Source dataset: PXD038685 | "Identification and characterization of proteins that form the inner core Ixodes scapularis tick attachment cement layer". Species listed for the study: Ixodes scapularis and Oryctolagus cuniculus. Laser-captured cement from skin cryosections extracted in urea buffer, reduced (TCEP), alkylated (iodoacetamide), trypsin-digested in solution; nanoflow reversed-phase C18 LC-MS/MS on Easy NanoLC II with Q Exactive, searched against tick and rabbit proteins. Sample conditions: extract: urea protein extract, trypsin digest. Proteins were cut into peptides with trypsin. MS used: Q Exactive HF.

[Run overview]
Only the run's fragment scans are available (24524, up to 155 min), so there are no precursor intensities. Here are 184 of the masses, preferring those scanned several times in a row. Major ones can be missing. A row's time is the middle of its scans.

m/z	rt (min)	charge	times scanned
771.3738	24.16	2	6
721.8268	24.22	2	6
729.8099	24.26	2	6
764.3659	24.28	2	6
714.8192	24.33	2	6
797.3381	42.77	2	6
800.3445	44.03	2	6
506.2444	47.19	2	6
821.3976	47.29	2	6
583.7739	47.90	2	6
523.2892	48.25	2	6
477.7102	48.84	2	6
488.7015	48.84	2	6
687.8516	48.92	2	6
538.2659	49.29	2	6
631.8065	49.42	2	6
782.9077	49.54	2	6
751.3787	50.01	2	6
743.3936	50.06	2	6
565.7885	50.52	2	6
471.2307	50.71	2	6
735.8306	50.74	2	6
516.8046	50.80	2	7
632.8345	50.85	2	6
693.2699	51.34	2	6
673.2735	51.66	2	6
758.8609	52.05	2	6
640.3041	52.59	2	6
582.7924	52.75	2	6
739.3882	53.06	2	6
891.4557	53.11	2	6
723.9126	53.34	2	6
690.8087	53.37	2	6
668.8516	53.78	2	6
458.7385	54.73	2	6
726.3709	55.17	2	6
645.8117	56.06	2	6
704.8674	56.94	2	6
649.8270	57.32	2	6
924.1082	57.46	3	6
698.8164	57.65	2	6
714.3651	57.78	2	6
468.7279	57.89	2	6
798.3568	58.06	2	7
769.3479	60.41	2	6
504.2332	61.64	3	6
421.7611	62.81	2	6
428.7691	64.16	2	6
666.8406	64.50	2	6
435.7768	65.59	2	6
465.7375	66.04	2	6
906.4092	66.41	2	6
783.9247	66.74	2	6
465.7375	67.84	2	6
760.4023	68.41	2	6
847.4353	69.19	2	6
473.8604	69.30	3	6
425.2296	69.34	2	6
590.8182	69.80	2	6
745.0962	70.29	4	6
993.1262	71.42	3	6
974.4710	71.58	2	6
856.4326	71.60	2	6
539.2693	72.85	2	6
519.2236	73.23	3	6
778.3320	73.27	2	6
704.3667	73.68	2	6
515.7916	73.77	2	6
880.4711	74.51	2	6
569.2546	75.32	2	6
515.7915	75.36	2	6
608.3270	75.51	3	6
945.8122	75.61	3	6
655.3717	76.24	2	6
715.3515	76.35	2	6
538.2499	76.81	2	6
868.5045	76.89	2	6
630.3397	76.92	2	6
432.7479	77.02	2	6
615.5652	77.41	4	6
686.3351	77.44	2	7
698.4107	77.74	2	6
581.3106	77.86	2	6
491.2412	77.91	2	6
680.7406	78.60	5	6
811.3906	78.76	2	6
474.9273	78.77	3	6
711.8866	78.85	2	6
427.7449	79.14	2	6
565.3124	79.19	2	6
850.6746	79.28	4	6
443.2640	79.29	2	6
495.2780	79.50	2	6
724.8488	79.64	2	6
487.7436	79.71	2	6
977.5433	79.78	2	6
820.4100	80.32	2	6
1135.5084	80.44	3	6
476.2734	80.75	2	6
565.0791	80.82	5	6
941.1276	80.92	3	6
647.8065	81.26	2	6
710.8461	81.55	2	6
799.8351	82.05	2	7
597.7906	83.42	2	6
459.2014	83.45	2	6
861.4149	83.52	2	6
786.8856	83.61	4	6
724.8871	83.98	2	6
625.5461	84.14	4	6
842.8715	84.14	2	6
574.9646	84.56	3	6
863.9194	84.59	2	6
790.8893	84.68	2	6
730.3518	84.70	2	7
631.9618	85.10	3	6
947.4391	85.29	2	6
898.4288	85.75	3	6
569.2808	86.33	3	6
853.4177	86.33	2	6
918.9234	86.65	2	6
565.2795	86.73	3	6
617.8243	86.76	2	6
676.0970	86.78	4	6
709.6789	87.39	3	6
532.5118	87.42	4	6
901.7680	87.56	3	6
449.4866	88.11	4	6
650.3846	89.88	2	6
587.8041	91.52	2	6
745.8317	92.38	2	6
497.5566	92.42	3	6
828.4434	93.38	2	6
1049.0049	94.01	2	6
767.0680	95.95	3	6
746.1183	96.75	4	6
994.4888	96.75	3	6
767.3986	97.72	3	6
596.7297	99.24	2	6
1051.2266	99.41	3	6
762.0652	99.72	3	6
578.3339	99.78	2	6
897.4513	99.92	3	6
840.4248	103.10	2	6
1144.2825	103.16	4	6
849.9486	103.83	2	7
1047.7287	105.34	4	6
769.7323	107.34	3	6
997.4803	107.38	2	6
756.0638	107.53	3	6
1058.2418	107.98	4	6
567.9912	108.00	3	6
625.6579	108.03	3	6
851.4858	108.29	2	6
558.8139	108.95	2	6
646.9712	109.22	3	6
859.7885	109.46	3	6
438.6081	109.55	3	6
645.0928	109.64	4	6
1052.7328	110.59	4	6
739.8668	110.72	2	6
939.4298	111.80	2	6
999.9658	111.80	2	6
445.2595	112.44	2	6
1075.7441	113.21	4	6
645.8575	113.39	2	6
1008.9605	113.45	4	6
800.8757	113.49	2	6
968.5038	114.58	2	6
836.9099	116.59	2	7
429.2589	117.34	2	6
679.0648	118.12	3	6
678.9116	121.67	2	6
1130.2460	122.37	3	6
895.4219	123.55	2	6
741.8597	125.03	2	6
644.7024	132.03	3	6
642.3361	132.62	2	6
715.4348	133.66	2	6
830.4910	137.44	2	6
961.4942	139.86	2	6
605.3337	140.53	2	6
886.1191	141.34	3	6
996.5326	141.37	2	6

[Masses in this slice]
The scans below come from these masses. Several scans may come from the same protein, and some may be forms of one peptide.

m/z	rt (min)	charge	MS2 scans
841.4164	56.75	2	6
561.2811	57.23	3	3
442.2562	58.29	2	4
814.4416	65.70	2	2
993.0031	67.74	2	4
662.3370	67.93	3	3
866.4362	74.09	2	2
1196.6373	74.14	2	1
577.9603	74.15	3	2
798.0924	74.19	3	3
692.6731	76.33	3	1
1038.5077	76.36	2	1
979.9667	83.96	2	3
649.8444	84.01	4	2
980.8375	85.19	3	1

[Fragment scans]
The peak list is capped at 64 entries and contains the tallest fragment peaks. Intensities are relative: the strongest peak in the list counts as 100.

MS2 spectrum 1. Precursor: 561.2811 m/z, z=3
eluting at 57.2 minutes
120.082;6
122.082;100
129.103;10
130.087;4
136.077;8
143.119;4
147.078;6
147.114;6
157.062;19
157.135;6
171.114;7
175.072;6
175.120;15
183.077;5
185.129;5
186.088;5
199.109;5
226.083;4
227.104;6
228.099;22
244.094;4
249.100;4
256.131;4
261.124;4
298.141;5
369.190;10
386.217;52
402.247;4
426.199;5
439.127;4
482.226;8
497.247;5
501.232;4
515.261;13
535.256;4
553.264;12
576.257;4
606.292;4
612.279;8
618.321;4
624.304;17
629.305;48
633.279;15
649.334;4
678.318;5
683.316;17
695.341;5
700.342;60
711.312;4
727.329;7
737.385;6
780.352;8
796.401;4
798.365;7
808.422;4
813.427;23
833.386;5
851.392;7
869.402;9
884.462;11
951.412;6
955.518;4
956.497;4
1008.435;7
Fragment assignments: {"y1+ +R": 175.120, "y3+ +PN": 386.217, "y4+ +E": 515.261, "y5+ +N": 629.305, "y6+ +A": 700.342, "y7+ +I": 813.427, "y8+ +A": 884.462, "b2+ +SS": 175.072, "b6+": 501.232, "b8+ +PE": 727.329, "b9+ +A": 798.365, "b10+ +A": 869.402, "y3-NH3+": 369.190, "y4-H2O+": 497.247, "y5-NH3+": 612.279, "y6-NH3+": 683.316, "y7-NH3+": 796.401, "b2-H2O+": 157.062, "b3-H2O+": 228.099, "b5-H2O+": 426.199, "b9-H2O+": 780.352, "b10-H2O+": 851.392, "a2+": 147.078, "int AI-CO": 157.135, "int PT-CO": 171.114, "int AI": 185.129, "int AN": 186.088, "int PT": 199.109, "int NE-H2O": 226.083, "int PE": 227.104, "int NE": 244.094, "int SAP": 256.131, "int PEA": 298.141, "int PTGPE": 482.226, "int PTGPEA": 553.264}
Rank 1: SSAPTGPEAAIANEPNR
Confidence in the match: 0.99
Next best: nothing close
From: Cuticular protein, putative (IscW_ISCW008454, B7PRE4)

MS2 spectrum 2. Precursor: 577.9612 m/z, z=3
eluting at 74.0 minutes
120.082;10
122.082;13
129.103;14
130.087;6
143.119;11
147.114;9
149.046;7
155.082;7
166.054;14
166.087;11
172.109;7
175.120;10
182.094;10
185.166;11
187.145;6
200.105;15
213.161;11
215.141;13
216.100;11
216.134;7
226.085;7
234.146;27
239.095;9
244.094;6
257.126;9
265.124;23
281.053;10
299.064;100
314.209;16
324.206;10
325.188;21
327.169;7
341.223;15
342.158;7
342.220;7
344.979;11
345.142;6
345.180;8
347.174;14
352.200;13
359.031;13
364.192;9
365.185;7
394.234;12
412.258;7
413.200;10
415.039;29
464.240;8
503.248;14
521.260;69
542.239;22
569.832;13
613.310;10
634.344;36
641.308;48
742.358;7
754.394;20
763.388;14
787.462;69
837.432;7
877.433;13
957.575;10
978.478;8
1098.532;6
Fragment assignments: {"y1+ +K": 147.114, "y2+ +S": 234.146, "y4+ +TE": 464.240, "y5+ +G": 521.260, "y6+ +L": 634.344, "y7+ +E": 763.388, "y8+ +N": 877.433, "y9+ +T": 978.478, "b3+ +GFH": 342.158, "b4+ +A": 413.200, "b5+ +E": 542.239, "b6+ +V": 641.308, "b7+ +I": 754.394, "b10+ +TNE": 1098.532, "y1-H2O+": 129.103, "y1-NH3+": 130.087, "y2-H2O+": 216.134, "y3-H2O+": 345.180, "y5-H2O+": 503.248, "b8-H2O+": 837.432, "a6+": 613.310, "int VIT": 314.209, "int TNE": 345.142, "imm. F": 120.082}
Rank 1: GFHAEVITNELGTESK
Confidence in the match: 0.99
Next best: nothing close
From: Cuticular protein, putative (IscW_ISCW008454, B7PRE4)

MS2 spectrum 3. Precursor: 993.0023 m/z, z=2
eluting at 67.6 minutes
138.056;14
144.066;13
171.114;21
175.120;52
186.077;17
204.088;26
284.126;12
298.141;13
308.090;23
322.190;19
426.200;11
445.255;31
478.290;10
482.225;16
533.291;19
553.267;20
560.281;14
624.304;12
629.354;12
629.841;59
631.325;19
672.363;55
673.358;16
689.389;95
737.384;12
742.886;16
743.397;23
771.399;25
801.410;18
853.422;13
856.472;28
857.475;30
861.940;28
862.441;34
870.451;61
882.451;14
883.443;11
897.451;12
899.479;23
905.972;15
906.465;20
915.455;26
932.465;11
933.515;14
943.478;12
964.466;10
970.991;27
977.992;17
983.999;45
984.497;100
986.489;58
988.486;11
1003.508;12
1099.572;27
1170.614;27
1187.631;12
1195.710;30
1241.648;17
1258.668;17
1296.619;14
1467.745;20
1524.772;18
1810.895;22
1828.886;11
Relative to scan 1, the neutral mass is about 303.17 Da heavier. Shared peaks include scan 1's y1+. Shifted by that mass: scan 1's y3+ to 689.389 (y5+ here), y5+ to 932.465 (y7+ here), y6+ to 1003.508 (y8+ here), y8+ to 1187.631 (y10+ here).
Fragment assignments: {"y1+ +R": 175.120, "y2+ +F": 322.190, "y3+ +R": 478.290, "y5+ +PN": 689.389, "y7+ +NE": 932.465, "y8+ +A": 1003.508, "y10+ +AI": 1187.631, "y11+ +A": 1258.668, "y11++": 629.841, "y13++ +PE": 742.886, "y14++ +G": 771.399, "y16++ +PT": 870.451, "y17++ +A": 905.972, "b14+": 1296.619, "b18+": 1810.895, "y5-NH3+": 672.363, "y6-NH3+": 801.410, "y7-NH3+": 915.455, "y8-NH3+": 986.489, "y9-NH3+": 1099.572, "y10-NH3+": 1170.614, "y11-NH3+": 1241.648, "y13-NH3+": 1467.745, "y14-NH3+": 1524.772, "y16-NH3++": 861.940, "y17-NH3++": 897.451, "b5-H2O+": 426.200, "b11-H2O+": 964.466, "parent-H2O++": 983.999, "parent-NH3++": 984.497, "int GPE": 284.126, "int PEA": 298.141, "int PTGPE": 482.225, "int PTGPEA": 553.267, "y16-NH3++ iso1": 862.441, "y17++ iso1": 906.465}
Rank 1: SSAPTGPEAAIANEPNRFR
Confidence in the match: 0.99
Next best: nothing close
From: Cuticular protein, putative (IscW_ISCW008454, B7PRE4)

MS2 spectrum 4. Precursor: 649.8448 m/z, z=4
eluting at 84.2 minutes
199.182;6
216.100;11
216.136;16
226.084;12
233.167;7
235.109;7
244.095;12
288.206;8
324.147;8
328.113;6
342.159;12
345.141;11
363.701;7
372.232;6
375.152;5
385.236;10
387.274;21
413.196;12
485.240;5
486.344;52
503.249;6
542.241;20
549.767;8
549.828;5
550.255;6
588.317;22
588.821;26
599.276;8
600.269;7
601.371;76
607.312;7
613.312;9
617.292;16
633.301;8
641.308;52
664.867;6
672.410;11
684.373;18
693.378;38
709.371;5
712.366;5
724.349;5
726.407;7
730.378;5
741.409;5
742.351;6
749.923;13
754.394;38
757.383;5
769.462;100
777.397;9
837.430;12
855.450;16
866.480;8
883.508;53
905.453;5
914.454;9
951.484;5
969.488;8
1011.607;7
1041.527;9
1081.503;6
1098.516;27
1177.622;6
Against scan 2, this peptide measures about 864.49 Da heavier. The peaks in common include scan 2's b3+, b4+, b5+, b6+ and b7+. Shifted by that mass: scan 2's y1+ to 1011.607 (y9+ here).
Fragment assignments: {"y2+ +IR": 288.206, "y3+ +V": 387.274, "y4+ +V": 486.344, "y5+ +D": 601.371, "y6+ +A": 672.410, "y7+ +P": 769.462, "y7++": 385.236, "y8+ +N": 883.508, "y9+ +K": 1011.607, "y12++ +TES": 664.867, "y13++ +G": 693.378, "y14++ +L": 749.923, "b3+ +GFH": 342.159, "b4+ +A": 413.196, "b5+ +E": 542.241, "b6+ +V": 641.308, "b7+ +I": 754.394, "b8+ +T": 855.450, "b9+ +N": 969.488, "b10++ +E": 549.767, "b17++": 914.454, "y8-NH3+": 866.480, "y13-H2O++": 684.373, "y14-NH3++": 741.409, "b3-H2O+": 324.147, "b8-H2O+": 837.430, "b9-H2O+": 951.484, "b10-NH3+": 1081.503, "b17-H2O++": 905.453, "a6+": 613.312, "int TN": 216.100, "int SK": 216.136, "int NE-H2O": 226.084, "int NE": 244.095, "int TNE": 345.141, "int GTES": 375.152}
Rank 1: GFHAEVITNELGTESKNPADVVIR
Confidence in the match: 0.99
Next best: nothing close
From: Cuticular protein, putative (IscW_ISCW008454, B7PRE4)

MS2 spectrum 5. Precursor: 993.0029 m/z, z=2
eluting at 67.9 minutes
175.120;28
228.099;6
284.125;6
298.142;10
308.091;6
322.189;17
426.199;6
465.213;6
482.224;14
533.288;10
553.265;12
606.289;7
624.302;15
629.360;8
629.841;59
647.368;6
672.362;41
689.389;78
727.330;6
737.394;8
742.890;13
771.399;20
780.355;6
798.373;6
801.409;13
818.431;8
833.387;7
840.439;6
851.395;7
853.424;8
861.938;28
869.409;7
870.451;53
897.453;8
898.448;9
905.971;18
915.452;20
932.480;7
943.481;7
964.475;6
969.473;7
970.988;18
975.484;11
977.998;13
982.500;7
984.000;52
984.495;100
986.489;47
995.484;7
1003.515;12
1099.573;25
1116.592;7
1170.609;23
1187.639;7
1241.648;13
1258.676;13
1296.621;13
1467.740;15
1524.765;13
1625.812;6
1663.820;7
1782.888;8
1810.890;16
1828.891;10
Same precursor as scan 3 and at about the same time. Shared peaks include that scan's y8+, y10+, y11+, y11++, y13++, y14++, y16++ and y17++.
Fragment assignments: {"y1+ +R": 175.120, "y2+ +F": 322.189, "y5+ +PNR": 689.389, "y6+ +E": 818.431, "y7+ +N": 932.480, "y8+ +A": 1003.515, "y9+ +I": 1116.592, "y10+ +A": 1187.639, "y11+ +A": 1258.676, "y11++": 629.841, "y13++ +PE": 742.890, "y14++ +G": 771.399, "y16++ +PT": 870.451, "y17++ +A": 905.971, "b8+": 727.330, "b9+ +A": 798.373, "b10+ +A": 869.409, "b11+ +I": 982.500, "b14+ +ANE": 1296.621, "b17+ +PNR": 1663.820, "b18+ +F": 1810.890, "y5-NH3+": 672.362, "y6-NH3+": 801.409, "y7-NH3+": 915.452, "y8-NH3+": 986.489, "y9-NH3+": 1099.573, "y10-NH3+": 1170.609, "y11-NH3+": 1241.648, "y13-NH3+": 1467.740, "y14-NH3+": 1524.765, "y15-NH3+": 1625.812, "y16-NH3++": 861.938, "y17-NH3++": 897.453, "b3-H2O+": 228.099, "b5-H2O+": 426.199, "b9-H2O+": 780.355, "b10-H2O+": 851.395, "b11-H2O+": 964.475, "a18+": 1782.888, "parent-H2O++": 984.000, "parent-NH3++": 984.495, "int GPE": 284.125, "int PEA": 298.142, "int PTGPEA": 553.265}
Rank 1: SSAPTGPEAAIANEPNRFR
Confidence in the match: 0.99
Next best: nothing close
From: Cuticular protein, putative (IscW_ISCW008454, B7PRE4)

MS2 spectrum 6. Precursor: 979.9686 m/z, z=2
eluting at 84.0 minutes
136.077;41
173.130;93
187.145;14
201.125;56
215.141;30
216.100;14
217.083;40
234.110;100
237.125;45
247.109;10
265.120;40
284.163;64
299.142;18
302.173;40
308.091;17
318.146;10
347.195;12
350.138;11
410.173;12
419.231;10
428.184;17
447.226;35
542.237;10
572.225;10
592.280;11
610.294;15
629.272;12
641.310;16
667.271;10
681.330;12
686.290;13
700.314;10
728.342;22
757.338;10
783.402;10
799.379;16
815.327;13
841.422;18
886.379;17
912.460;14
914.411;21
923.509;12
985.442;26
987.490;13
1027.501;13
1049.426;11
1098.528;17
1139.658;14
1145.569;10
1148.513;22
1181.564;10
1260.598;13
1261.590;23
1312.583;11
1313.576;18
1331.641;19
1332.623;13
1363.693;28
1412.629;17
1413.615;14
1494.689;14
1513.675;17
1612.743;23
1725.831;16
Fragment assignments: {"y2+ +TN": 234.110, "y3+ +I": 347.195, "y7+": 783.402, "y9+ +GF": 987.490, "y11+ +AS": 1145.569, "y12+ +D": 1260.598, "y13+ +A": 1331.641, "y14+ +Y": 1494.689, "b2+ +TV": 201.125, "b3+ +T": 302.173, "b12+": 1313.576, "b14+ +AE": 1513.675, "b14++": 757.338, "b15+ +V": 1612.743, "b16+ +I": 1725.831, "y2-H2O+": 216.100, "y2-NH3+": 217.083, "y8-H2O+": 912.460, "b3-H2O+": 284.163, "b4-H2O+": 447.226, "b5-H2O+": 610.294, "b6-H2O+": 681.330, "a2+": 173.130, "int IT-CO": 187.145, "int IT": 215.141, "int TY-CO": 237.125, "int TY-H2O": 247.109, "int TY": 265.120, "int YAD": 350.138, "int TYY-H2O": 410.173, "int TYY": 428.184, "imm. Y": 136.077}
Rank 1: TVTYYADASGFHAEVITN
Confidence in the match: 0.99
Next best: nothing close
From: Cuticular protein, putative (IscW_ISCW008454, B7PRE4)

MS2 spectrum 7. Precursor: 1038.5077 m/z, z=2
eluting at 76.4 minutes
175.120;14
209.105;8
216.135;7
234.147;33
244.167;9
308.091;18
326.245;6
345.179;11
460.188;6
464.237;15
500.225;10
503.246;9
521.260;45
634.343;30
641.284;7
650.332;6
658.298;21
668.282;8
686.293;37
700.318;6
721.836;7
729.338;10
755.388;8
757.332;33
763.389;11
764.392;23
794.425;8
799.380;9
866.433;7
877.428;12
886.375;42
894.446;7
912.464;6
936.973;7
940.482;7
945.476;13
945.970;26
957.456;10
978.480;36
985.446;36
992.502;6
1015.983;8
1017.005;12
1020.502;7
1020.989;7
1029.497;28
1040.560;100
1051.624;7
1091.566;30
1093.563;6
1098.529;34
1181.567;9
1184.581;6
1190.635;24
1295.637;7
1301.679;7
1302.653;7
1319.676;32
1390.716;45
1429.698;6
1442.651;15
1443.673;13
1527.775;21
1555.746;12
Against scan 2, the neutral mass is about 344.14 Da heavier. The peaks in common include that scan's y2+, y4+, y5+, y6+, y7+, y8+ and y9+. Shifted by that mass: scan 2's b3+ to 686.293 (b7+ here), b4+ to 757.332 (b8+ here), b5+ to 886.375 (b9+ here), b6+ to 985.446 (b10+ here), b7+ to 1098.529 (b11+ here).
Fragment assignments: {"y2+ +SK": 234.147, "y4+ +TE": 464.237, "y5+ +G": 521.260, "y6+ +L": 634.343, "y7+ +E": 763.389, "y8+ +N": 877.428, "y9+ +T": 978.480, "y10+ +I": 1091.566, "y11+ +V": 1190.635, "y12+ +E": 1319.676, "y13+ +A": 1390.716, "y14+ +H": 1527.775, "y14++": 764.392, "y16++ +GF": 866.433, "y18++ +AS": 945.476, "b7+": 686.293, "b8+ +A": 757.332, "b9+ +E": 886.375, "b10+ +V": 985.446, "b11+ +I": 1098.529, "b14++ +TNE": 721.836, "b15+ +L": 1555.746, "y2-H2O+": 216.135, "y3-H2O+": 345.179, "y5-H2O+": 503.246, "y12-H2O+": 1301.679, "y12-NH3+": 1302.653, "y14-H2O++": 755.388, "b7-H2O+": 668.282, "b12-H2O+": 1181.567, "a7+": 658.298, "a8+": 729.338, "parent-H2O++": 1029.497, "int HA": 209.105, "y18++ iso1": 945.970}
Rank 1: ADASGFHAEVITNELGTESK
Confidence in the match: 0.99
Next best: nothing close
From: Cuticular protein, putative (IscW_ISCW008454, B7PRE4)

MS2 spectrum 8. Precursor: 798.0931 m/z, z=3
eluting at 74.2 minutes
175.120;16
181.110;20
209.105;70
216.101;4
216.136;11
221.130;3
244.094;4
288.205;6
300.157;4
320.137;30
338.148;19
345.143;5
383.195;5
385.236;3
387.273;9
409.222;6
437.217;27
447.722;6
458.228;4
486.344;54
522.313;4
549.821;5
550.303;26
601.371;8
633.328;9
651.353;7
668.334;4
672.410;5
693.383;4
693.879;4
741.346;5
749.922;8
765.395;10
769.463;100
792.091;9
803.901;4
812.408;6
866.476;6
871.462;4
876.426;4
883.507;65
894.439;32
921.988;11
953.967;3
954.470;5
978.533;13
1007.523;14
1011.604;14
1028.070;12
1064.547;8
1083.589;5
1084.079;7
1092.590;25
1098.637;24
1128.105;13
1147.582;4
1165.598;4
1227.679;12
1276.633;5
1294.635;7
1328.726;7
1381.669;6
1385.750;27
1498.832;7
Compared with scan 4, the neutral mass is about 204.09 Da lighter. Recurring here: that scan's y5+, y6+, y7+, y7++, y8+, y9+, y13++ and y14++. Shifted by that mass: that scan's b4+ to 209.105 (b2+ here), b5+ to 338.148 (b3+ here), b6+ to 437.217 (b4+ here), b7+ to 550.303 (b5+ here), b8+ to 651.353 (b6+ here).
Fragment assignments: {"y1+ +R": 175.120, "y2+ +I": 288.205, "y3+ +V": 387.273, "y4+ +V": 486.344, "y5+ +D": 601.371, "y6+ +A": 672.410, "y7+ +P": 769.463, "y7++": 385.236, "y8+ +N": 883.507, "y9+ +K": 1011.604, "y10+ +S": 1098.637, "y10++": 549.821, "y11+ +E": 1227.679, "y12+ +T": 1328.726, "y13+ +G": 1385.750, "y13++": 693.383, "y14+ +L": 1498.832, "y14++": 749.922, "y16++ +NE": 871.462, "y17++ +T": 921.988, "y18++ +I": 978.533, "y19++ +V": 1028.070, "y20++ +E": 1092.590, "y21++ +A": 1128.105, "b2+ +HA": 209.105, "b3+ +E": 338.148, "b4+ +V": 437.217, "b5+ +I": 550.303, "b6+ +T": 651.353, "b7+ +N": 765.395, "b8+ +E": 894.439, "b8++": 447.722, "b9+ +L": 1007.523, "b10+ +G": 1064.547, "b11+ +T": 1165.598, "b12+ +E": 1294.635, "b13+ +S": 1381.669, "b15++ +KN": 812.408, "b18++ +PAD": 953.967, "y8-NH3+": 866.476, "y20-H2O++": 1083.589, "y20-NH3++": 1084.079, "b3-H2O+": 320.137, "b8-H2O+": 876.426, "b11-H2O+": 1147.582, "b12-H2O+": 1276.633, "b15-NH3++": 803.901, "a2+": 181.110, "a4+": 409.222, "parent-H2O+++": 792.091, "int TN": 216.101, "int SK": 216.136, "int NE": 244.094, "int AEV": 300.157, "int TNE": 345.143, "int PADV": 383.195, "int ITNE": 458.228, "y13++ iso1": 693.879, "b18++ iso1": 954.470}
Rank 1: HAEVITNELGTESKNPADVVIR
Confidence in the match: 0.99
Next best: nothing close
From: Cuticular protein, putative (IscW_ISCW008454, B7PRE4)

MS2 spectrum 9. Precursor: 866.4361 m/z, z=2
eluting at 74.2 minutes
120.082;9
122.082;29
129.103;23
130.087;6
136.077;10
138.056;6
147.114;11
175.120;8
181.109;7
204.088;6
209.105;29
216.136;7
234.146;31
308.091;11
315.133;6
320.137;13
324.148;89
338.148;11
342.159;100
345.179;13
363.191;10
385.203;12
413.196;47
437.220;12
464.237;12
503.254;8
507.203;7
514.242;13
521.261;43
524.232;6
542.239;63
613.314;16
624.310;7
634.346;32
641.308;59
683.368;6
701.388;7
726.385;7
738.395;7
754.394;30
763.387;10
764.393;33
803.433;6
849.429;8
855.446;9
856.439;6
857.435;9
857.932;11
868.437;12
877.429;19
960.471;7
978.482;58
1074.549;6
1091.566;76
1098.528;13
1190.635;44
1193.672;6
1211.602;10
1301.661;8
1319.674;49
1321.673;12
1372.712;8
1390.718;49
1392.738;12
The same neutral mass as scan 2, in a different charge state and at about the same time. The peaks in common include scan 2's y1+, y2+, y4+, y5+, y6+, y7+, y8+ and y9+.
Fragment assignments: {"y1+ +K": 147.114, "y2+ +S": 234.146, "y3+ +E": 363.191, "y4+ +T": 464.237, "y5+ +G": 521.261, "y6+ +L": 634.346, "y7+ +E": 763.387, "y8+ +N": 877.429, "y9+ +T": 978.482, "y10+ +I": 1091.566, "y11+ +V": 1190.635, "y12+ +E": 1319.674, "y13+ +A": 1390.718, "y14++ +H": 764.393, "b3+ +GFH": 342.159, "b4+ +A": 413.196, "b5+ +E": 542.239, "b6+ +V": 641.308, "b7+ +I": 754.394, "b8+ +T": 855.446, "b10+ +NE": 1098.528, "y1-H2O+": 129.103, "y1-NH3+": 130.087, "y2-H2O+": 216.136, "y3-H2O+": 345.179, "y5-H2O+": 503.254, "y9-H2O+": 960.471, "y10-NH3+": 1074.549, "y12-H2O+": 1301.661, "y13-H2O+": 1372.712, "b3-H2O+": 324.148, "b5-H2O+": 524.232, "a4+": 385.203, "a5+": 514.242, "a6+": 613.314, "parent-H2O++": 857.435, "int HA-CO": 181.109, "int HA": 209.105, "int HAE-H2O": 320.137, "int HAE": 338.148, "int HAEV": 437.220, "imm. F": 120.082, "parent-H2O++ iso1": 857.932}
Rank 1: GFHAEVITNELGTESK
Confidence in the match: 0.99
Next best: nothing close
From: Cuticular protein, putative (IscW_ISCW008454, B7PRE4)

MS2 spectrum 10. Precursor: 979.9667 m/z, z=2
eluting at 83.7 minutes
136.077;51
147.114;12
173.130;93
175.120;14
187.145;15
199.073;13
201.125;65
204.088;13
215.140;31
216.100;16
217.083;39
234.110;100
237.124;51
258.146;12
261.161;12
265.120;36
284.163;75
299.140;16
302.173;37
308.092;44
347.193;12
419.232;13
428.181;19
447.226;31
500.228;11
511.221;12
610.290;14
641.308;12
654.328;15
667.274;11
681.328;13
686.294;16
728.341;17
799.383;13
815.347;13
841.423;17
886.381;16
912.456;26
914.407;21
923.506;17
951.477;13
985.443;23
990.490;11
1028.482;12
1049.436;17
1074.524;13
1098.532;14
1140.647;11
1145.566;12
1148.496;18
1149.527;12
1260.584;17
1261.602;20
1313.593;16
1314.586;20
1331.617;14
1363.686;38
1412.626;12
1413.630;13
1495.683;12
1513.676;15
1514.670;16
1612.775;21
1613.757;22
Same precursor as scan 6 and at about the same time. The peaks in common include scan 6's b3+, b12+, b14+, y2+, y3+, y11+, y12+ and y13+.
Fragment assignments: {"y2+ +TN": 234.110, "y3+ +I": 347.193, "y10+": 1074.524, "y11+ +A": 1145.566, "y12+ +D": 1260.584, "y13+ +A": 1331.617, "b2+ +TV": 201.125, "b3+ +T": 302.173, "b12+": 1313.593, "b14+ +AE": 1513.676, "y2-H2O+": 216.100, "y2-NH3+": 217.083, "y8-H2O+": 912.456, "y13-NH3+": 1314.586, "b3-H2O+": 284.163, "b4-H2O+": 447.226, "b5-H2O+": 610.290, "b6-H2O+": 681.328, "b14-H2O+": 1495.683, "a2+": 173.130, "int IT-CO": 187.145, "int IT": 215.140, "int TY-CO": 237.124, "int TY": 265.120, "int TYY": 428.181, "imm. Y": 136.077, "b14+ iso1": 1514.670}
Rank 1: TVTYYADASGFHAEVITN
Confidence in the match: 0.99
Next best: nothing close
From: Cuticular protein, putative (IscW_ISCW008454, B7PRE4)

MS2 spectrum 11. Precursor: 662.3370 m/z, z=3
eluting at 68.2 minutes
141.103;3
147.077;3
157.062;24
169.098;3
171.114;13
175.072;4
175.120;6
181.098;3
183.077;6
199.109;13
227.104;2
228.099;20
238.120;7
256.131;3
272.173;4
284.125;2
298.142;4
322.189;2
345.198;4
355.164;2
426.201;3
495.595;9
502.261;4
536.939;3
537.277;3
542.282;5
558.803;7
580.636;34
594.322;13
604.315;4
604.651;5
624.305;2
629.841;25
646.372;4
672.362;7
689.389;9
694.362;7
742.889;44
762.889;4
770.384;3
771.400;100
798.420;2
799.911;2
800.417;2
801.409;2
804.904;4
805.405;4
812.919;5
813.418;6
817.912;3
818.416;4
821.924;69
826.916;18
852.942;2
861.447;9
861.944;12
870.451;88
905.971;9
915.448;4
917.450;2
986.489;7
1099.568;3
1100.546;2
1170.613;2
The same neutral mass as scan 3, in a different charge state. Shared peaks include scan 3's y1+, y2+, y5+, y11++, y13++, y14++, y16++ and y17++.
Fragment assignments: {"y1+ +R": 175.120, "y2+ +F": 322.189, "y5+ +PNR": 689.389, "y5++": 345.198, "y8++ +ANE": 502.261, "y9++ +I": 558.803, "y10++ +A": 594.322, "y11++ +A": 629.841, "y12++ +E": 694.362, "y13++ +P": 742.889, "y14++ +G": 771.400, "y15++ +T": 821.924, "y16++ +P": 870.451, "y16+++": 580.636, "y17++ +A": 905.971, "y17+++": 604.315, "b2+ +SS": 175.072, "y5-NH3+": 672.362, "y6-H2O+": 800.417, "y6-NH3+": 801.409, "y7-NH3+": 915.448, "y8-NH3+": 986.489, "y9-NH3+": 1099.568, "y10-NH3+": 1170.613, "y14-NH3++": 762.889, "y15-H2O++": 812.919, "y15-NH3++": 813.418, "y16-H2O++": 861.447, "y16-NH3++": 861.944, "b2-H2O+": 157.062, "b3-H2O+": 228.099, "b5-H2O+": 426.201, "a2+": 147.077, "int AP-CO": 141.103, "int AP": 169.098, "int PT-CO": 171.114, "int PT-H2O": 181.098, "int PT": 199.109, "int PE": 227.104, "int SAP-H2O": 238.120, "int SAP": 256.131, "int GPE": 284.125, "int PEA": 298.142, "int GPEA": 355.164, "y17+++ iso1": 604.651}
Rank 1: SSAPTGPEAAIANEPNRFR
Confidence in the match: 0.99
Next best: nothing close
From: Cuticular protein, putative (IscW_ISCW008454, B7PRE4)

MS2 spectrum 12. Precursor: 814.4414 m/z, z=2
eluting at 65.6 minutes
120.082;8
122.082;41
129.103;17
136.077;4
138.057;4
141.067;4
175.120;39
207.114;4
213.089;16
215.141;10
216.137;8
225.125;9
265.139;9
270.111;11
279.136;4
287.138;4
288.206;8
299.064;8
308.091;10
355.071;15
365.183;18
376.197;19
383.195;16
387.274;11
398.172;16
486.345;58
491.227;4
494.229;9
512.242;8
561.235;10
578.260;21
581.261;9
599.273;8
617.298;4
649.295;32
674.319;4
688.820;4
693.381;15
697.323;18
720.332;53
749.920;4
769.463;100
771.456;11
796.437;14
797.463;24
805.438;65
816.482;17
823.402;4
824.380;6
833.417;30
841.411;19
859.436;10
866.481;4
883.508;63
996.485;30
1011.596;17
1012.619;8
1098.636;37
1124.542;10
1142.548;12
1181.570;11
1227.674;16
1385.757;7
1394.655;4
Against scan 8, this peptide measures about 764.39 Da lighter. The peaks in common include that scan's y7+, y8+, y9+, y10+, y11+, y13+, y13++ and y14++.
Fragment assignments: {"y1+ +R": 175.120, "y2+ +I": 288.206, "y3+ +V": 387.274, "y4+ +V": 486.345, "y7+ +PAD": 769.463, "y8+ +N": 883.508, "y9+ +K": 1011.596, "y10+ +S": 1098.636, "y11+ +E": 1227.674, "y13+ +GT": 1385.757, "y13++": 693.381, "y14++ +L": 749.920, "b11+": 1142.548, "y8-NH3+": 866.481, "b2-H2O+": 225.125, "b4-H2O+": 383.195, "b5-H2O+": 512.242, "b6-H2O+": 599.273, "b8-H2O+": 841.411, "b11-H2O+": 1124.542, "a2+": 215.141, "parent-H2O++": 805.438, "int SK": 216.137, "int NPAD": 398.172}
Rank 1: ELGTESKNPADVVIR
Confidence in the match: 0.99
Next best: nothing close
From: Cuticular protein, putative (IscW_ISCW008454, B7PRE4)

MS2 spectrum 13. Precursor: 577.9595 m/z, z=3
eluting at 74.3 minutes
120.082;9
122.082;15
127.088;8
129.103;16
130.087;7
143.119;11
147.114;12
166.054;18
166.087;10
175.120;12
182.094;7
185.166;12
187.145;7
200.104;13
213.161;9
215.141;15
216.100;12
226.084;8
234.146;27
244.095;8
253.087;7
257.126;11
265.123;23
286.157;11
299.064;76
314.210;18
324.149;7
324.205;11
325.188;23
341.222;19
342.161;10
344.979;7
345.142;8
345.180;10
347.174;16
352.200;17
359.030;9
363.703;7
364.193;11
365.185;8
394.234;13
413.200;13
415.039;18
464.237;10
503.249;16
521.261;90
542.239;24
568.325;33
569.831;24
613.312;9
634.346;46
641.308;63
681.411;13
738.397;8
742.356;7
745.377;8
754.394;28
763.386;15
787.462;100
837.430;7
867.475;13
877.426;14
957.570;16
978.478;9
The same neutral mass as scan 9, in a different charge state and at about the same time. Shared peaks include scan 9's y1+, y2+, y4+, y5+, y6+, y7+, y8+ and y9+.
Fragment assignments: {"y1+ +K": 147.114, "y2+ +S": 234.146, "y4+ +TE": 464.237, "y5+ +G": 521.261, "y6+ +L": 634.346, "y7+ +E": 763.386, "y8+ +N": 877.426, "y9+ +T": 978.478, "b3+ +GFH": 342.161, "b4+ +A": 413.200, "b5+ +E": 542.239, "b6+ +V": 641.308, "b7+ +I": 754.394, "y1-H2O+": 129.103, "y1-NH3+": 130.087, "y3-H2O+": 345.180, "y5-H2O+": 503.249, "y7-H2O+": 745.377, "b3-H2O+": 324.149, "b8-H2O+": 837.430, "a6+": 613.312, "int VIT": 314.210, "int TNE": 345.142, "imm. F": 120.082}
Rank 1: GFHAEVITNELGTESK
Confidence in the match: 0.99
Next best: nothing close
From: Cuticular protein, putative (IscW_ISCW008454, B7PRE4)

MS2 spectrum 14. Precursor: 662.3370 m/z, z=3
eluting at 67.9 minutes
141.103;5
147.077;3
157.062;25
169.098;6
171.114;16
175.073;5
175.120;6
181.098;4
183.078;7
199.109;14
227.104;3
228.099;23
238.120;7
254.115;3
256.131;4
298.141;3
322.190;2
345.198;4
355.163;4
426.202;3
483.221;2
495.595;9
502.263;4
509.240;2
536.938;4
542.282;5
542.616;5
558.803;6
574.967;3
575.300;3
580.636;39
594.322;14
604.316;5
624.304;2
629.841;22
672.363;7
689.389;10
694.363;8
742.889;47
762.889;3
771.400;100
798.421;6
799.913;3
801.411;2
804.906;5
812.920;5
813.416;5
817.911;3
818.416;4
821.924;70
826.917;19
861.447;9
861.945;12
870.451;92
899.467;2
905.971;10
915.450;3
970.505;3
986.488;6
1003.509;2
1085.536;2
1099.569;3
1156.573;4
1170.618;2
The same precursor as scan 11 and at about the same time. Recurring here: that scan's y12++, y13++, y14++, y15++, y16++, y16+++, y17++ and y17+++.
Fragment assignments: {"y1+ +R": 175.120, "y2+ +F": 322.190, "y5+ +PNR": 689.389, "y5++": 345.198, "y8+ +ANE": 1003.509, "y8++": 502.263, "y9++ +I": 558.803, "y10++ +A": 594.322, "y11++ +A": 629.841, "y12++ +E": 694.363, "y13++ +P": 742.889, "y14++ +G": 771.400, "y15++ +T": 821.924, "y16++ +P": 870.451, "y16+++": 580.636, "y17++ +A": 905.971, "y17+++": 604.316, "b2+ +SS": 175.073, "y5-NH3+": 672.363, "y6-NH3+": 801.411, "y7-NH3+": 915.450, "y8-NH3+": 986.488, "y9-NH3+": 1099.569, "y10-NH3+": 1170.618, "y14-NH3++": 762.889, "y15-H2O++": 812.920, "y15-NH3++": 813.416, "y16-H2O++": 861.447, "y16-NH3++": 861.945, "b2-H2O+": 157.062, "b3-H2O+": 228.099, "b5-H2O+": 426.202, "b6-H2O+": 483.221, "a2+": 147.077, "int AP-CO": 141.103, "int AP": 169.098, "int PT-CO": 171.114, "int PT-H2O": 181.098, "int PT": 199.109, "int PE": 227.104, "int SAP-H2O": 238.120, "int SAP": 256.131, "int PEA": 298.141, "int GPEA": 355.163}
Rank 1: SSAPTGPEAAIANEPNRFR
Confidence in the match: 0.99
Next best: nothing close
From: Cuticular protein, putative (IscW_ISCW008454, B7PRE4)

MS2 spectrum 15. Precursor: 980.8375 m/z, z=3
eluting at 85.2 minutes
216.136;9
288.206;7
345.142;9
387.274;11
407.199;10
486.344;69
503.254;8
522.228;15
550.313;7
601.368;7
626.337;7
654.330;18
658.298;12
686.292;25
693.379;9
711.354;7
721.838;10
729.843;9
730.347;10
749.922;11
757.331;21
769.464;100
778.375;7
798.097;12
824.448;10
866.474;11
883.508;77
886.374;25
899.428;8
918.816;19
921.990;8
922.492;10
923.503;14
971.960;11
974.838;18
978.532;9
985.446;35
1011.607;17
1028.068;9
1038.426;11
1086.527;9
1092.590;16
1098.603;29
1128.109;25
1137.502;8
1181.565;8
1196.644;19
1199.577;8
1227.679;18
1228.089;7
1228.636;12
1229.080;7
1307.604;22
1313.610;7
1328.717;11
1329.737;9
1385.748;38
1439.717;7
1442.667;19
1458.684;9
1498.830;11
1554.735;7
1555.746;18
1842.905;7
Against scan 4, this peptide measures about 344.14 Da heavier. Recurring here: that scan's y3+, y4+, y5+, y7+, y8+, y9+, y13++ and y14++. Shifted by that mass: that scan's b3+ to 686.292 (b7+ here), b4+ to 757.331 (b8+ here), b5+ to 886.374 (b9+ here), b6+ to 985.446 (b10+ here), b8+ to 1199.577 (b12+ here).
Fragment assignments: {"y2+ +IR": 288.206, "y3+ +V": 387.274, "y4+ +V": 486.344, "y5+ +D": 601.368, "y7+ +PA": 769.464, "y8+ +N": 883.508, "y9+ +K": 1011.607, "y11+ +ES": 1227.679, "y12+ +T": 1328.717, "y13+ +G": 1385.748, "y13++": 693.379, "y14+ +L": 1498.830, "y14++": 749.922, "y17++ +TNE": 921.990, "y18++ +I": 978.532, "y19++ +V": 1028.068, "y20++ +E": 1092.590, "y21++ +A": 1128.109, "y22++ +H": 1196.644, "y26+++": 918.816, "b4+": 345.142, "b7+ +GFH": 686.292, "b8+ +A": 757.331, "b9+ +E": 886.374, "b10+ +V": 985.446, "b12+ +IT": 1199.577, "b13+ +N": 1313.610, "b14+ +E": 1442.667, "b14++": 721.838, "b15+ +L": 1555.746, "b15++": 778.375, "b21++": 1086.527, "b24++ +PAD": 1228.089, "y8-NH3+": 866.474, "b12-H2O+": 1181.565, "a7+": 658.298, "parent-H2O+++": 974.838, "int SK": 216.136, "y17++ iso1": 922.492}
Rank 1: ADASGFHAEVITNELGTESKNPADVVIR
Confidence in the match: 0.99
Next best: nothing close
From: Cuticular protein, putative (IscW_ISCW008454, B7PRE4)

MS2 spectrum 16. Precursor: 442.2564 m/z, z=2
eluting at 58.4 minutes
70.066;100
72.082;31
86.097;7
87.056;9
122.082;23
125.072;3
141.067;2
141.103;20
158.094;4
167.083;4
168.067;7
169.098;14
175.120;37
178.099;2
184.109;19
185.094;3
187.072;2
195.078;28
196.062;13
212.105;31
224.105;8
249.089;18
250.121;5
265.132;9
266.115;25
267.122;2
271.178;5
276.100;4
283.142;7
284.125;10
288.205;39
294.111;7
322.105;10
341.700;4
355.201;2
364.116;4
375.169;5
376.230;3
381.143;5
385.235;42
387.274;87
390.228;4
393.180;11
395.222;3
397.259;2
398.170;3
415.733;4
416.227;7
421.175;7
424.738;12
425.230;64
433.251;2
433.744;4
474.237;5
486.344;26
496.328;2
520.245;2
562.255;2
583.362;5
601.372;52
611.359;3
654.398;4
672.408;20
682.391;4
Relative to scan 12, the neutral mass is about 744.37 Da lighter. Recurring here: scan 12's y1+, y2+, y3+ and y4+. Moved by the same mass: scan 12's b11+ to 398.170 (b4+ here).
Fragment assignments: {"y1+ +R": 175.120, "y2+ +I": 288.205, "y3+ +V": 387.274, "y4+ +V": 486.344, "y5+ +D": 601.372, "y6+ +A": 672.408, "y7++ +P": 385.235, "b2+ +NP": 212.105, "b3+ +A": 283.142, "b4+ +D": 398.170, "y1-NH3+": 158.094, "y2-NH3+": 271.178, "y5-H2O+": 583.362, "y6-H2O+": 654.398, "y7-H2O++": 376.230, "b2-NH3+": 195.078, "b3-H2O+": 265.132, "b3-NH3+": 266.115, "b4-NH3+": 381.143, "a1+": 87.056, "a2+": 184.109, "parent-H2O++": 433.251, "parent-NH3++": 433.744, "int PA-CO": 141.103, "int PA": 169.098, "int AD": 187.072, "int PAD": 284.125, "imm. P": 70.066, "imm. V": 72.082, "imm. L/I": 86.097}
Rank 1: NPADVVIR
Confidence in the match: 0.99
Next best: nothing close
From: Cuticular protein, putative (IscW_ISCW008454, B7PRE4)

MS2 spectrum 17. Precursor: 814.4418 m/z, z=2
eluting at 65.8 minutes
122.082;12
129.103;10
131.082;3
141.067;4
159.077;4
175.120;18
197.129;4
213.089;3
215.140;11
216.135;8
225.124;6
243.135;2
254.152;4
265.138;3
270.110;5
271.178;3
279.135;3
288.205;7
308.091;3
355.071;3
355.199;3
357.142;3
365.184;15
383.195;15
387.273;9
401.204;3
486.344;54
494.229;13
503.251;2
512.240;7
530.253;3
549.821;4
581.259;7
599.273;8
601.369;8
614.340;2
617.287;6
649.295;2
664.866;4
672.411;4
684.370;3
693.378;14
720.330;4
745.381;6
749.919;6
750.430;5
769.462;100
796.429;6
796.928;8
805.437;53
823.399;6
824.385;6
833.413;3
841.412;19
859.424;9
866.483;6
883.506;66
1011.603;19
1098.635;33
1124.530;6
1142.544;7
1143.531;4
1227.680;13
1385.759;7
Same precursor as scan 12 and at about the same time. The peaks in common include scan 12's y7+, y8+, y9+, y10+, y11+, y13+, y13++ and y14++.
Fragment assignments: {"y1+ +R": 175.120, "y2+ +I": 288.205, "y3+ +V": 387.273, "y4+ +V": 486.344, "y5+ +D": 601.369, "y6+ +A": 672.411, "y7+ +P": 769.462, "y8+ +N": 883.506, "y9+ +K": 1011.603, "y10+ +S": 1098.635, "y10++": 549.821, "y11+ +E": 1227.680, "y11++": 614.340, "y12++ +T": 664.866, "y13+ +G": 1385.759, "y13++": 693.378, "y14++ +L": 749.919, "b2+ +EL": 243.135, "b4+ +GT": 401.204, "b5+ +E": 530.253, "b6+ +S": 617.287, "b7+ +K": 745.381, "b8+ +N": 859.424, "b11+ +PAD": 1142.544, "y2-NH3+": 271.178, "y8-NH3+": 866.483, "y13-H2O++": 684.370, "b2-H2O+": 225.124, "b4-H2O+": 383.195, "b5-H2O+": 512.240, "b6-H2O+": 599.273, "b8-H2O+": 841.412, "b11-H2O+": 1124.530, "a2+": 215.140, "parent-H2O++": 805.437, "int GT-CO": 131.082, "int GT-H2O": 141.067, "int GT": 159.077, "int SK": 216.135}
Rank 1: ELGTESKNPADVVIR
Confidence in the match: 0.99
Next best: nothing close
From: Cuticular protein, putative (IscW_ISCW008454, B7PRE4)

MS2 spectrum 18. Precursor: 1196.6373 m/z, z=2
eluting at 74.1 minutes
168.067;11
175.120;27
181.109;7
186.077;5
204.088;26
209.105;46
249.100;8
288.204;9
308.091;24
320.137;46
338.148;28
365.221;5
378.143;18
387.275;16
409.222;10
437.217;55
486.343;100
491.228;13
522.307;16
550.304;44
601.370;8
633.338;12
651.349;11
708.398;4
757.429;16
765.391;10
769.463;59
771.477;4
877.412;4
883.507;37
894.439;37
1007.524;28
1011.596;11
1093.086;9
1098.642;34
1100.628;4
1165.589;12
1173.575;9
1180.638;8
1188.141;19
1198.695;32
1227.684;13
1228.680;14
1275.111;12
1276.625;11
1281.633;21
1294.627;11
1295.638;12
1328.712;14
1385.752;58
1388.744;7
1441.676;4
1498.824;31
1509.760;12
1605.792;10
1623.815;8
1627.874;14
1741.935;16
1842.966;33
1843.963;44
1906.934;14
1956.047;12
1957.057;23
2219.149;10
The same neutral mass as scan 8, at another charge and at about the same time. Recurring here: that scan's y7+, y8+, y9+, y10+, y11+, y12+, y13+ and y14+.
Fragment assignments: {"y1+ +R": 175.120, "y2+ +I": 288.204, "y3+ +V": 387.275, "y4+ +V": 486.343, "y5+ +D": 601.370, "y7+ +PA": 769.463, "y8+ +N": 883.507, "y9+ +K": 1011.596, "y10+ +S": 1098.642, "y11+ +E": 1227.684, "y12+ +T": 1328.712, "y13+ +G": 1385.752, "y14+ +L": 1498.824, "y15+ +E": 1627.874, "y16+ +N": 1741.935, "y17+ +T": 1842.966, "y18+ +I": 1956.047, "b2+ +HA": 209.105, "b3+ +E": 338.148, "b4+ +V": 437.217, "b5+ +I": 550.304, "b6+ +T": 651.349, "b7+ +N": 765.391, "b8+ +E": 894.439, "b9+ +L": 1007.524, "b11+ +GT": 1165.589, "b12+ +E": 1294.627, "b14+ +SK": 1509.760, "b15+ +N": 1623.815, "b18+ +PAD": 1906.934, "b3-H2O+": 320.137, "b6-H2O+": 633.338, "b8-NH3+": 877.412, "b12-H2O+": 1276.625, "b15-H2O+": 1605.792, "a2+": 181.109, "a4+": 409.222, "a5+": 522.307, "y11+ iso1": 1228.680, "b12+ iso1": 1295.638, "y17+ iso1": 1843.963, "y18+ iso1": 1957.057}
Rank 1: HAEVITNELGTESKNPADVVIR
Confidence in the match: 0.99
Next best: nothing close
From: Cuticular protein, putative (IscW_ISCW008454, B7PRE4)

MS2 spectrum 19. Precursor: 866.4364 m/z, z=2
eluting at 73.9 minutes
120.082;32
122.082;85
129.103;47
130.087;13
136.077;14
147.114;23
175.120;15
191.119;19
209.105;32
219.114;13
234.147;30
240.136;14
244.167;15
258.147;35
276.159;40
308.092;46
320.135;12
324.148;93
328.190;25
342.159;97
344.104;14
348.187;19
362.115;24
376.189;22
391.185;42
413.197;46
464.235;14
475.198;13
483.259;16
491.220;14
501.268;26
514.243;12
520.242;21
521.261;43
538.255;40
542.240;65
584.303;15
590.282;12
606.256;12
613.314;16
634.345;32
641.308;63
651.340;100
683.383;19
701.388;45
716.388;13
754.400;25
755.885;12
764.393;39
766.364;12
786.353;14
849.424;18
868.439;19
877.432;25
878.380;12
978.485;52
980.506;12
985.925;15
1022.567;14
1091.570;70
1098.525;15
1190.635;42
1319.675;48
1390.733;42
The same precursor as scan 9 and at about the same time. The peaks in common include scan 9's y6+, y8+, y9+, y10+, y11+, y12+, y13+ and y14++.
Fragment assignments: {"y1+ +K": 147.114, "y2+ +S": 234.147, "y4+ +TE": 464.235, "y5+ +G": 521.261, "y6+ +L": 634.345, "y8+ +NE": 877.432, "y9+ +T": 978.485, "y10+ +I": 1091.570, "y11+ +V": 1190.635, "y12+ +E": 1319.675, "y13+ +A": 1390.733, "y14++ +H": 764.393, "b3+ +GFH": 342.159, "b4+ +A": 413.197, "b5+ +E": 542.240, "b6+ +V": 641.308, "b7+ +I": 754.400, "b10+ +TNE": 1098.525, "y1-H2O+": 129.103, "y1-NH3+": 130.087, "y12-H2O++": 651.340, "y14-NH3++": 755.885, "b3-H2O+": 324.148, "a5+": 514.243, "a6+": 613.314, "int HA": 209.105, "imm. F": 120.082}
Rank 1: GFHAEVITNELGTESK
Confidence in the match: 0.99
Next best: nothing close
From: Cuticular protein, putative (IscW_ISCW008454, B7PRE4)

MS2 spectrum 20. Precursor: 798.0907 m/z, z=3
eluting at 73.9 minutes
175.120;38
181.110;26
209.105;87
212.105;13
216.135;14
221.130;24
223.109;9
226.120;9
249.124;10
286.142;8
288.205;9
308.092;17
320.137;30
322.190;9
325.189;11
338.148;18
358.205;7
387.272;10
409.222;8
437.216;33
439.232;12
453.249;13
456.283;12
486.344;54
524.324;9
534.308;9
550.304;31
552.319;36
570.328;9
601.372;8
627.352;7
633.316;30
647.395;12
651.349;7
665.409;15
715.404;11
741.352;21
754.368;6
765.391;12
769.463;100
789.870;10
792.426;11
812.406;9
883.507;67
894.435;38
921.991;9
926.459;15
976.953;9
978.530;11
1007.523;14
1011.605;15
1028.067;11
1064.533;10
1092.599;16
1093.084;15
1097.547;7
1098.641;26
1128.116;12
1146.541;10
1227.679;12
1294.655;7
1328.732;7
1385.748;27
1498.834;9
Same precursor as scan 8 and at about the same time. The peaks in common include scan 8's y12+, y13+, y14+, y17++, y18++, y19++, y20++ and y21++.
Fragment assignments: {"y1+ +R": 175.120, "y2+ +I": 288.205, "y3+ +V": 387.272, "y4+ +V": 486.344, "y5+ +D": 601.372, "y7+ +PA": 769.463, "y8+ +N": 883.507, "y9+ +K": 1011.605, "y10+ +S": 1098.641, "y11+ +E": 1227.679, "y12+ +T": 1328.732, "y13+ +G": 1385.748, "y14+ +L": 1498.834, "y17++ +TNE": 921.991, "y18++ +I": 978.530, "y19++ +V": 1028.067, "y20++ +E": 1092.599, "y21++ +A": 1128.116, "b2+ +HA": 209.105, "b3+ +E": 338.148, "b4+ +V": 437.216, "b5+ +I": 550.304, "b6+ +T": 651.349, "b7+ +N": 765.391, "b8+ +E": 894.435, "b9+ +L": 1007.523, "b10+ +G": 1064.533, "b12+ +TE": 1294.655, "b15++ +SKN": 812.406, "b3-H2O+": 320.137, "a2+": 181.110, "a4+": 409.222, "parent-NH3+++": 792.426, "int NP": 212.105, "int SK": 216.135, "int ADV": 286.142}
Rank 1: HAEVITNELGTESKNPADVVIR
Confidence in the match: 0.99
Next best: nothing close
From: Cuticular protein, putative (IscW_ISCW008454, B7PRE4)

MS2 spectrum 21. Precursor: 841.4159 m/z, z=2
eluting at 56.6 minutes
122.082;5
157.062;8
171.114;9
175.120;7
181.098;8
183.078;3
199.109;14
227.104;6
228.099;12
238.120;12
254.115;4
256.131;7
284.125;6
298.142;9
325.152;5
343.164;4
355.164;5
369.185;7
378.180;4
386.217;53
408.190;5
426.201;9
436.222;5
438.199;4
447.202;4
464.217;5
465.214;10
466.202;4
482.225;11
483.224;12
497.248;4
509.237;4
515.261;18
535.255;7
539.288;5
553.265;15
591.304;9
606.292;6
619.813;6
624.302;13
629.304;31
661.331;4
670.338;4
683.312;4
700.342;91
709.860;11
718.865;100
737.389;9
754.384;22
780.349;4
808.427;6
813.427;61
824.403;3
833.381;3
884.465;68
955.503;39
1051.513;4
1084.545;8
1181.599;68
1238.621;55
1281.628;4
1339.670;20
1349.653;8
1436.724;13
The same neutral mass as scan 1, at another charge. Recurring here: scan 1's y1+, y3+, y4+, y5+, y6+, y7+ and y8+.
Fragment assignments: {"y1+ +R": 175.120, "y3+ +PN": 386.217, "y4+ +E": 515.261, "y5+ +N": 629.304, "y6+ +A": 700.342, "y7+ +I": 813.427, "y8+ +A": 884.465, "y9+ +A": 955.503, "y10+ +E": 1084.545, "y11+ +P": 1181.599, "y11++": 591.304, "y12+ +G": 1238.621, "y12++": 619.813, "y13+ +T": 1339.670, "y13++": 670.338, "y14+ +P": 1436.724, "y14++": 718.865, "y15++ +A": 754.384, "b4+": 343.164, "y4-H2O+": 497.248, "y6-NH3+": 683.312, "y13-H2O++": 661.331, "y14-H2O++": 709.860, "b2-H2O+": 157.062, "b3-H2O+": 228.099, "b4-H2O+": 325.152, "b5-H2O+": 426.201, "b6-H2O+": 483.224, "int PT-CO": 171.114, "int PT-H2O": 181.098, "int PT": 199.109, "int PE": 227.104, "int SAP-H2O": 238.120, "int SAP": 256.131, "int GPE": 284.125, "int PEA": 298.142, "int GPEA": 355.164, "int PTGPE": 482.225, "int PTGPEA": 553.265}
Rank 1: SSAPTGPEAAIANEPNR
Confidence in the match: 0.99
Next best: nothing close
From: Cuticular protein, putative (IscW_ISCW008454, B7PRE4)

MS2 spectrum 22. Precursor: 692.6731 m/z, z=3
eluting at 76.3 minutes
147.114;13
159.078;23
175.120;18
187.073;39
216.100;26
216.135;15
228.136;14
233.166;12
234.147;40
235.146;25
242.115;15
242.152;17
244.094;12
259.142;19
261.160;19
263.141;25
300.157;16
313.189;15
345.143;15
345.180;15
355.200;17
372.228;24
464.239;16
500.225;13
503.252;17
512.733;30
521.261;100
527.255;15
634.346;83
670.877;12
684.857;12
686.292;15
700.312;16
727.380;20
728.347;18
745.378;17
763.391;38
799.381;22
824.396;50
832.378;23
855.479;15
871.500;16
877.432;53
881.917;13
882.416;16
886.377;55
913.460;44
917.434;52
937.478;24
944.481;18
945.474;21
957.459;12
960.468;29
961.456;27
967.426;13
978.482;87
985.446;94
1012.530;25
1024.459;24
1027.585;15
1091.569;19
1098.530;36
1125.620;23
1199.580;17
The same neutral mass as scan 7, in a different charge state and at about the same time. Shared peaks include scan 7's y4+, y5+, y6+, y7+, y8+, y9+, y10+ and y18++.
Fragment assignments: {"y1+ +K": 147.114, "y2+ +S": 234.147, "y4+ +TE": 464.239, "y5+ +G": 521.261, "y6+ +L": 634.346, "y7+ +E": 763.391, "y8+ +N": 877.432, "y9+ +T": 978.482, "y10+ +I": 1091.569, "y18++": 945.474, "b2+ +AD": 187.073, "b4+ +AS": 345.143, "b7+ +GFH": 686.292, "b9+ +AE": 886.377, "b10+ +V": 985.446, "b11+ +I": 1098.530, "b12+ +T": 1199.580, "y2-H2O+": 216.135, "y3-H2O+": 345.180, "y5-H2O+": 503.252, "y7-H2O+": 745.378, "y9-H2O+": 960.468, "y9-NH3+": 961.456, "b10-H2O+": 967.426, "a2+": 159.078, "int TN": 216.100, "int NE": 244.094, "int AEV": 300.157}
Rank 1: ADASGFHAEVITNELGTESK
Confidence in the match: 0.99
Next best: nothing close
From: Cuticular protein, putative (IscW_ISCW008454, B7PRE4)

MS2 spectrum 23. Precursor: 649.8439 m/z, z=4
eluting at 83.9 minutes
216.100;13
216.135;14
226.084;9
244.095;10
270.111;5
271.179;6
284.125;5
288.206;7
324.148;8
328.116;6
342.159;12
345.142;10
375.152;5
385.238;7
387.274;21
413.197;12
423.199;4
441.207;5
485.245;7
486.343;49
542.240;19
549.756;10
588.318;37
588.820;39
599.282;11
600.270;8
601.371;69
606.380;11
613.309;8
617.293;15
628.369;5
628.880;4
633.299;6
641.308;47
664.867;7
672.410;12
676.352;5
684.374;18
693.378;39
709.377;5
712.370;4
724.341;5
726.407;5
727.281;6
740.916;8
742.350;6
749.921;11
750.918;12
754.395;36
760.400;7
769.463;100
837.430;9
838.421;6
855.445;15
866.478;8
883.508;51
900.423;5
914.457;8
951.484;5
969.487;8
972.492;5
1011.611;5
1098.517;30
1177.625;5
The same precursor as scan 4 and at about the same time. Shared peaks include scan 4's y6+, y7+, y7++, y8+, y9+, y12++, y13++ and y14++.
Fragment assignments: {"y2+ +IR": 288.206, "y3+ +V": 387.274, "y4+ +V": 486.343, "y5+ +D": 601.371, "y6+ +A": 672.410, "y7+ +P": 769.463, "y7++": 385.238, "y8+ +N": 883.508, "y9+ +K": 1011.611, "y12++ +TES": 664.867, "y13++ +G": 693.378, "y14++ +L": 749.921, "b3+ +GFH": 342.159, "b4+ +A": 413.197, "b5+ +E": 542.240, "b6+ +V": 641.308, "b7+ +I": 754.395, "b8+ +T": 855.445, "b9+ +N": 969.487, "b9++": 485.245, "b17++": 914.457, "y2-NH3+": 271.179, "y8-NH3+": 866.478, "y13-H2O++": 684.374, "y14-H2O++": 740.916, "b3-H2O+": 324.148, "b8-H2O+": 837.430, "b9-H2O+": 951.484, "int TN": 216.100, "int SK": 216.135, "int NE-H2O": 226.084, "int NE": 244.095, "int PAD": 284.125, "int TNE": 345.142, "int GTES": 375.152}
Rank 1: GFHAEVITNELGTESKNPADVVIR
Confidence in the match: 0.99
Next best: nothing close
From: Cuticular protein, putative (IscW_ISCW008454, B7PRE4)

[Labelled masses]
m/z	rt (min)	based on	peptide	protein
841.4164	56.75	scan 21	SSAPTGPEAAIANEPNR	Cuticular protein, putative (B7PRE4)
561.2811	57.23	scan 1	SSAPTGPEAAIANEPNR	Cuticular protein, putative (B7PRE4)
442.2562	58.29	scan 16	NPADVVIR	Cuticular protein, putative (B7PRE4)
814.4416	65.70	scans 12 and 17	ELGTESKNPADVVIR	Cuticular protein, putative (B7PRE4)
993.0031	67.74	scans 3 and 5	SSAPTGPEAAIANEPNRFR	Cuticular protein, putative (B7PRE4)
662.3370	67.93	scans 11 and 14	SSAPTGPEAAIANEPNRFR	Cuticular protein, putative (B7PRE4)
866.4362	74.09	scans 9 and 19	GFHAEVITNELGTESK	Cuticular protein, putative (B7PRE4)
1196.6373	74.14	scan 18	HAEVITNELGTESKNPADVVIR	Cuticular protein, putative (B7PRE4)
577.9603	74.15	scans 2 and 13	GFHAEVITNELGTESK	Cuticular protein, putative (B7PRE4)
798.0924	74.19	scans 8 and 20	HAEVITNELGTESKNPADVVIR	Cuticular protein, putative (B7PRE4)
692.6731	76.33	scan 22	ADASGFHAEVITNELGTESK	Cuticular protein, putative (B7PRE4)
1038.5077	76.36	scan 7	ADASGFHAEVITNELGTESK	Cuticular protein, putative (B7PRE4)
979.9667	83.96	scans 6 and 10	TVTYYADASGFHAEVITN	Cuticular protein, putative (B7PRE4)
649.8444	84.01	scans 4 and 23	GFHAEVITNELGTESKNPADVVIR	Cuticular protein, putative (B7PRE4)
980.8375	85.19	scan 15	ADASGFHAEVITNELGTESKNPADVVIR	Cuticular protein, putative (B7PRE4)

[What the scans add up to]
- Scans 1, 2, 3, 4, 5, 6, 7, 8, 9, 10, 11, 12, 13, 14, 15, 16, 17, 18, 19, 20, 21, 22 and 23: 10 peptides of Cuticular protein, putative (IscW_ISCW008454, B7PRE4). These scans cover residues 70-121 of its 122 residues.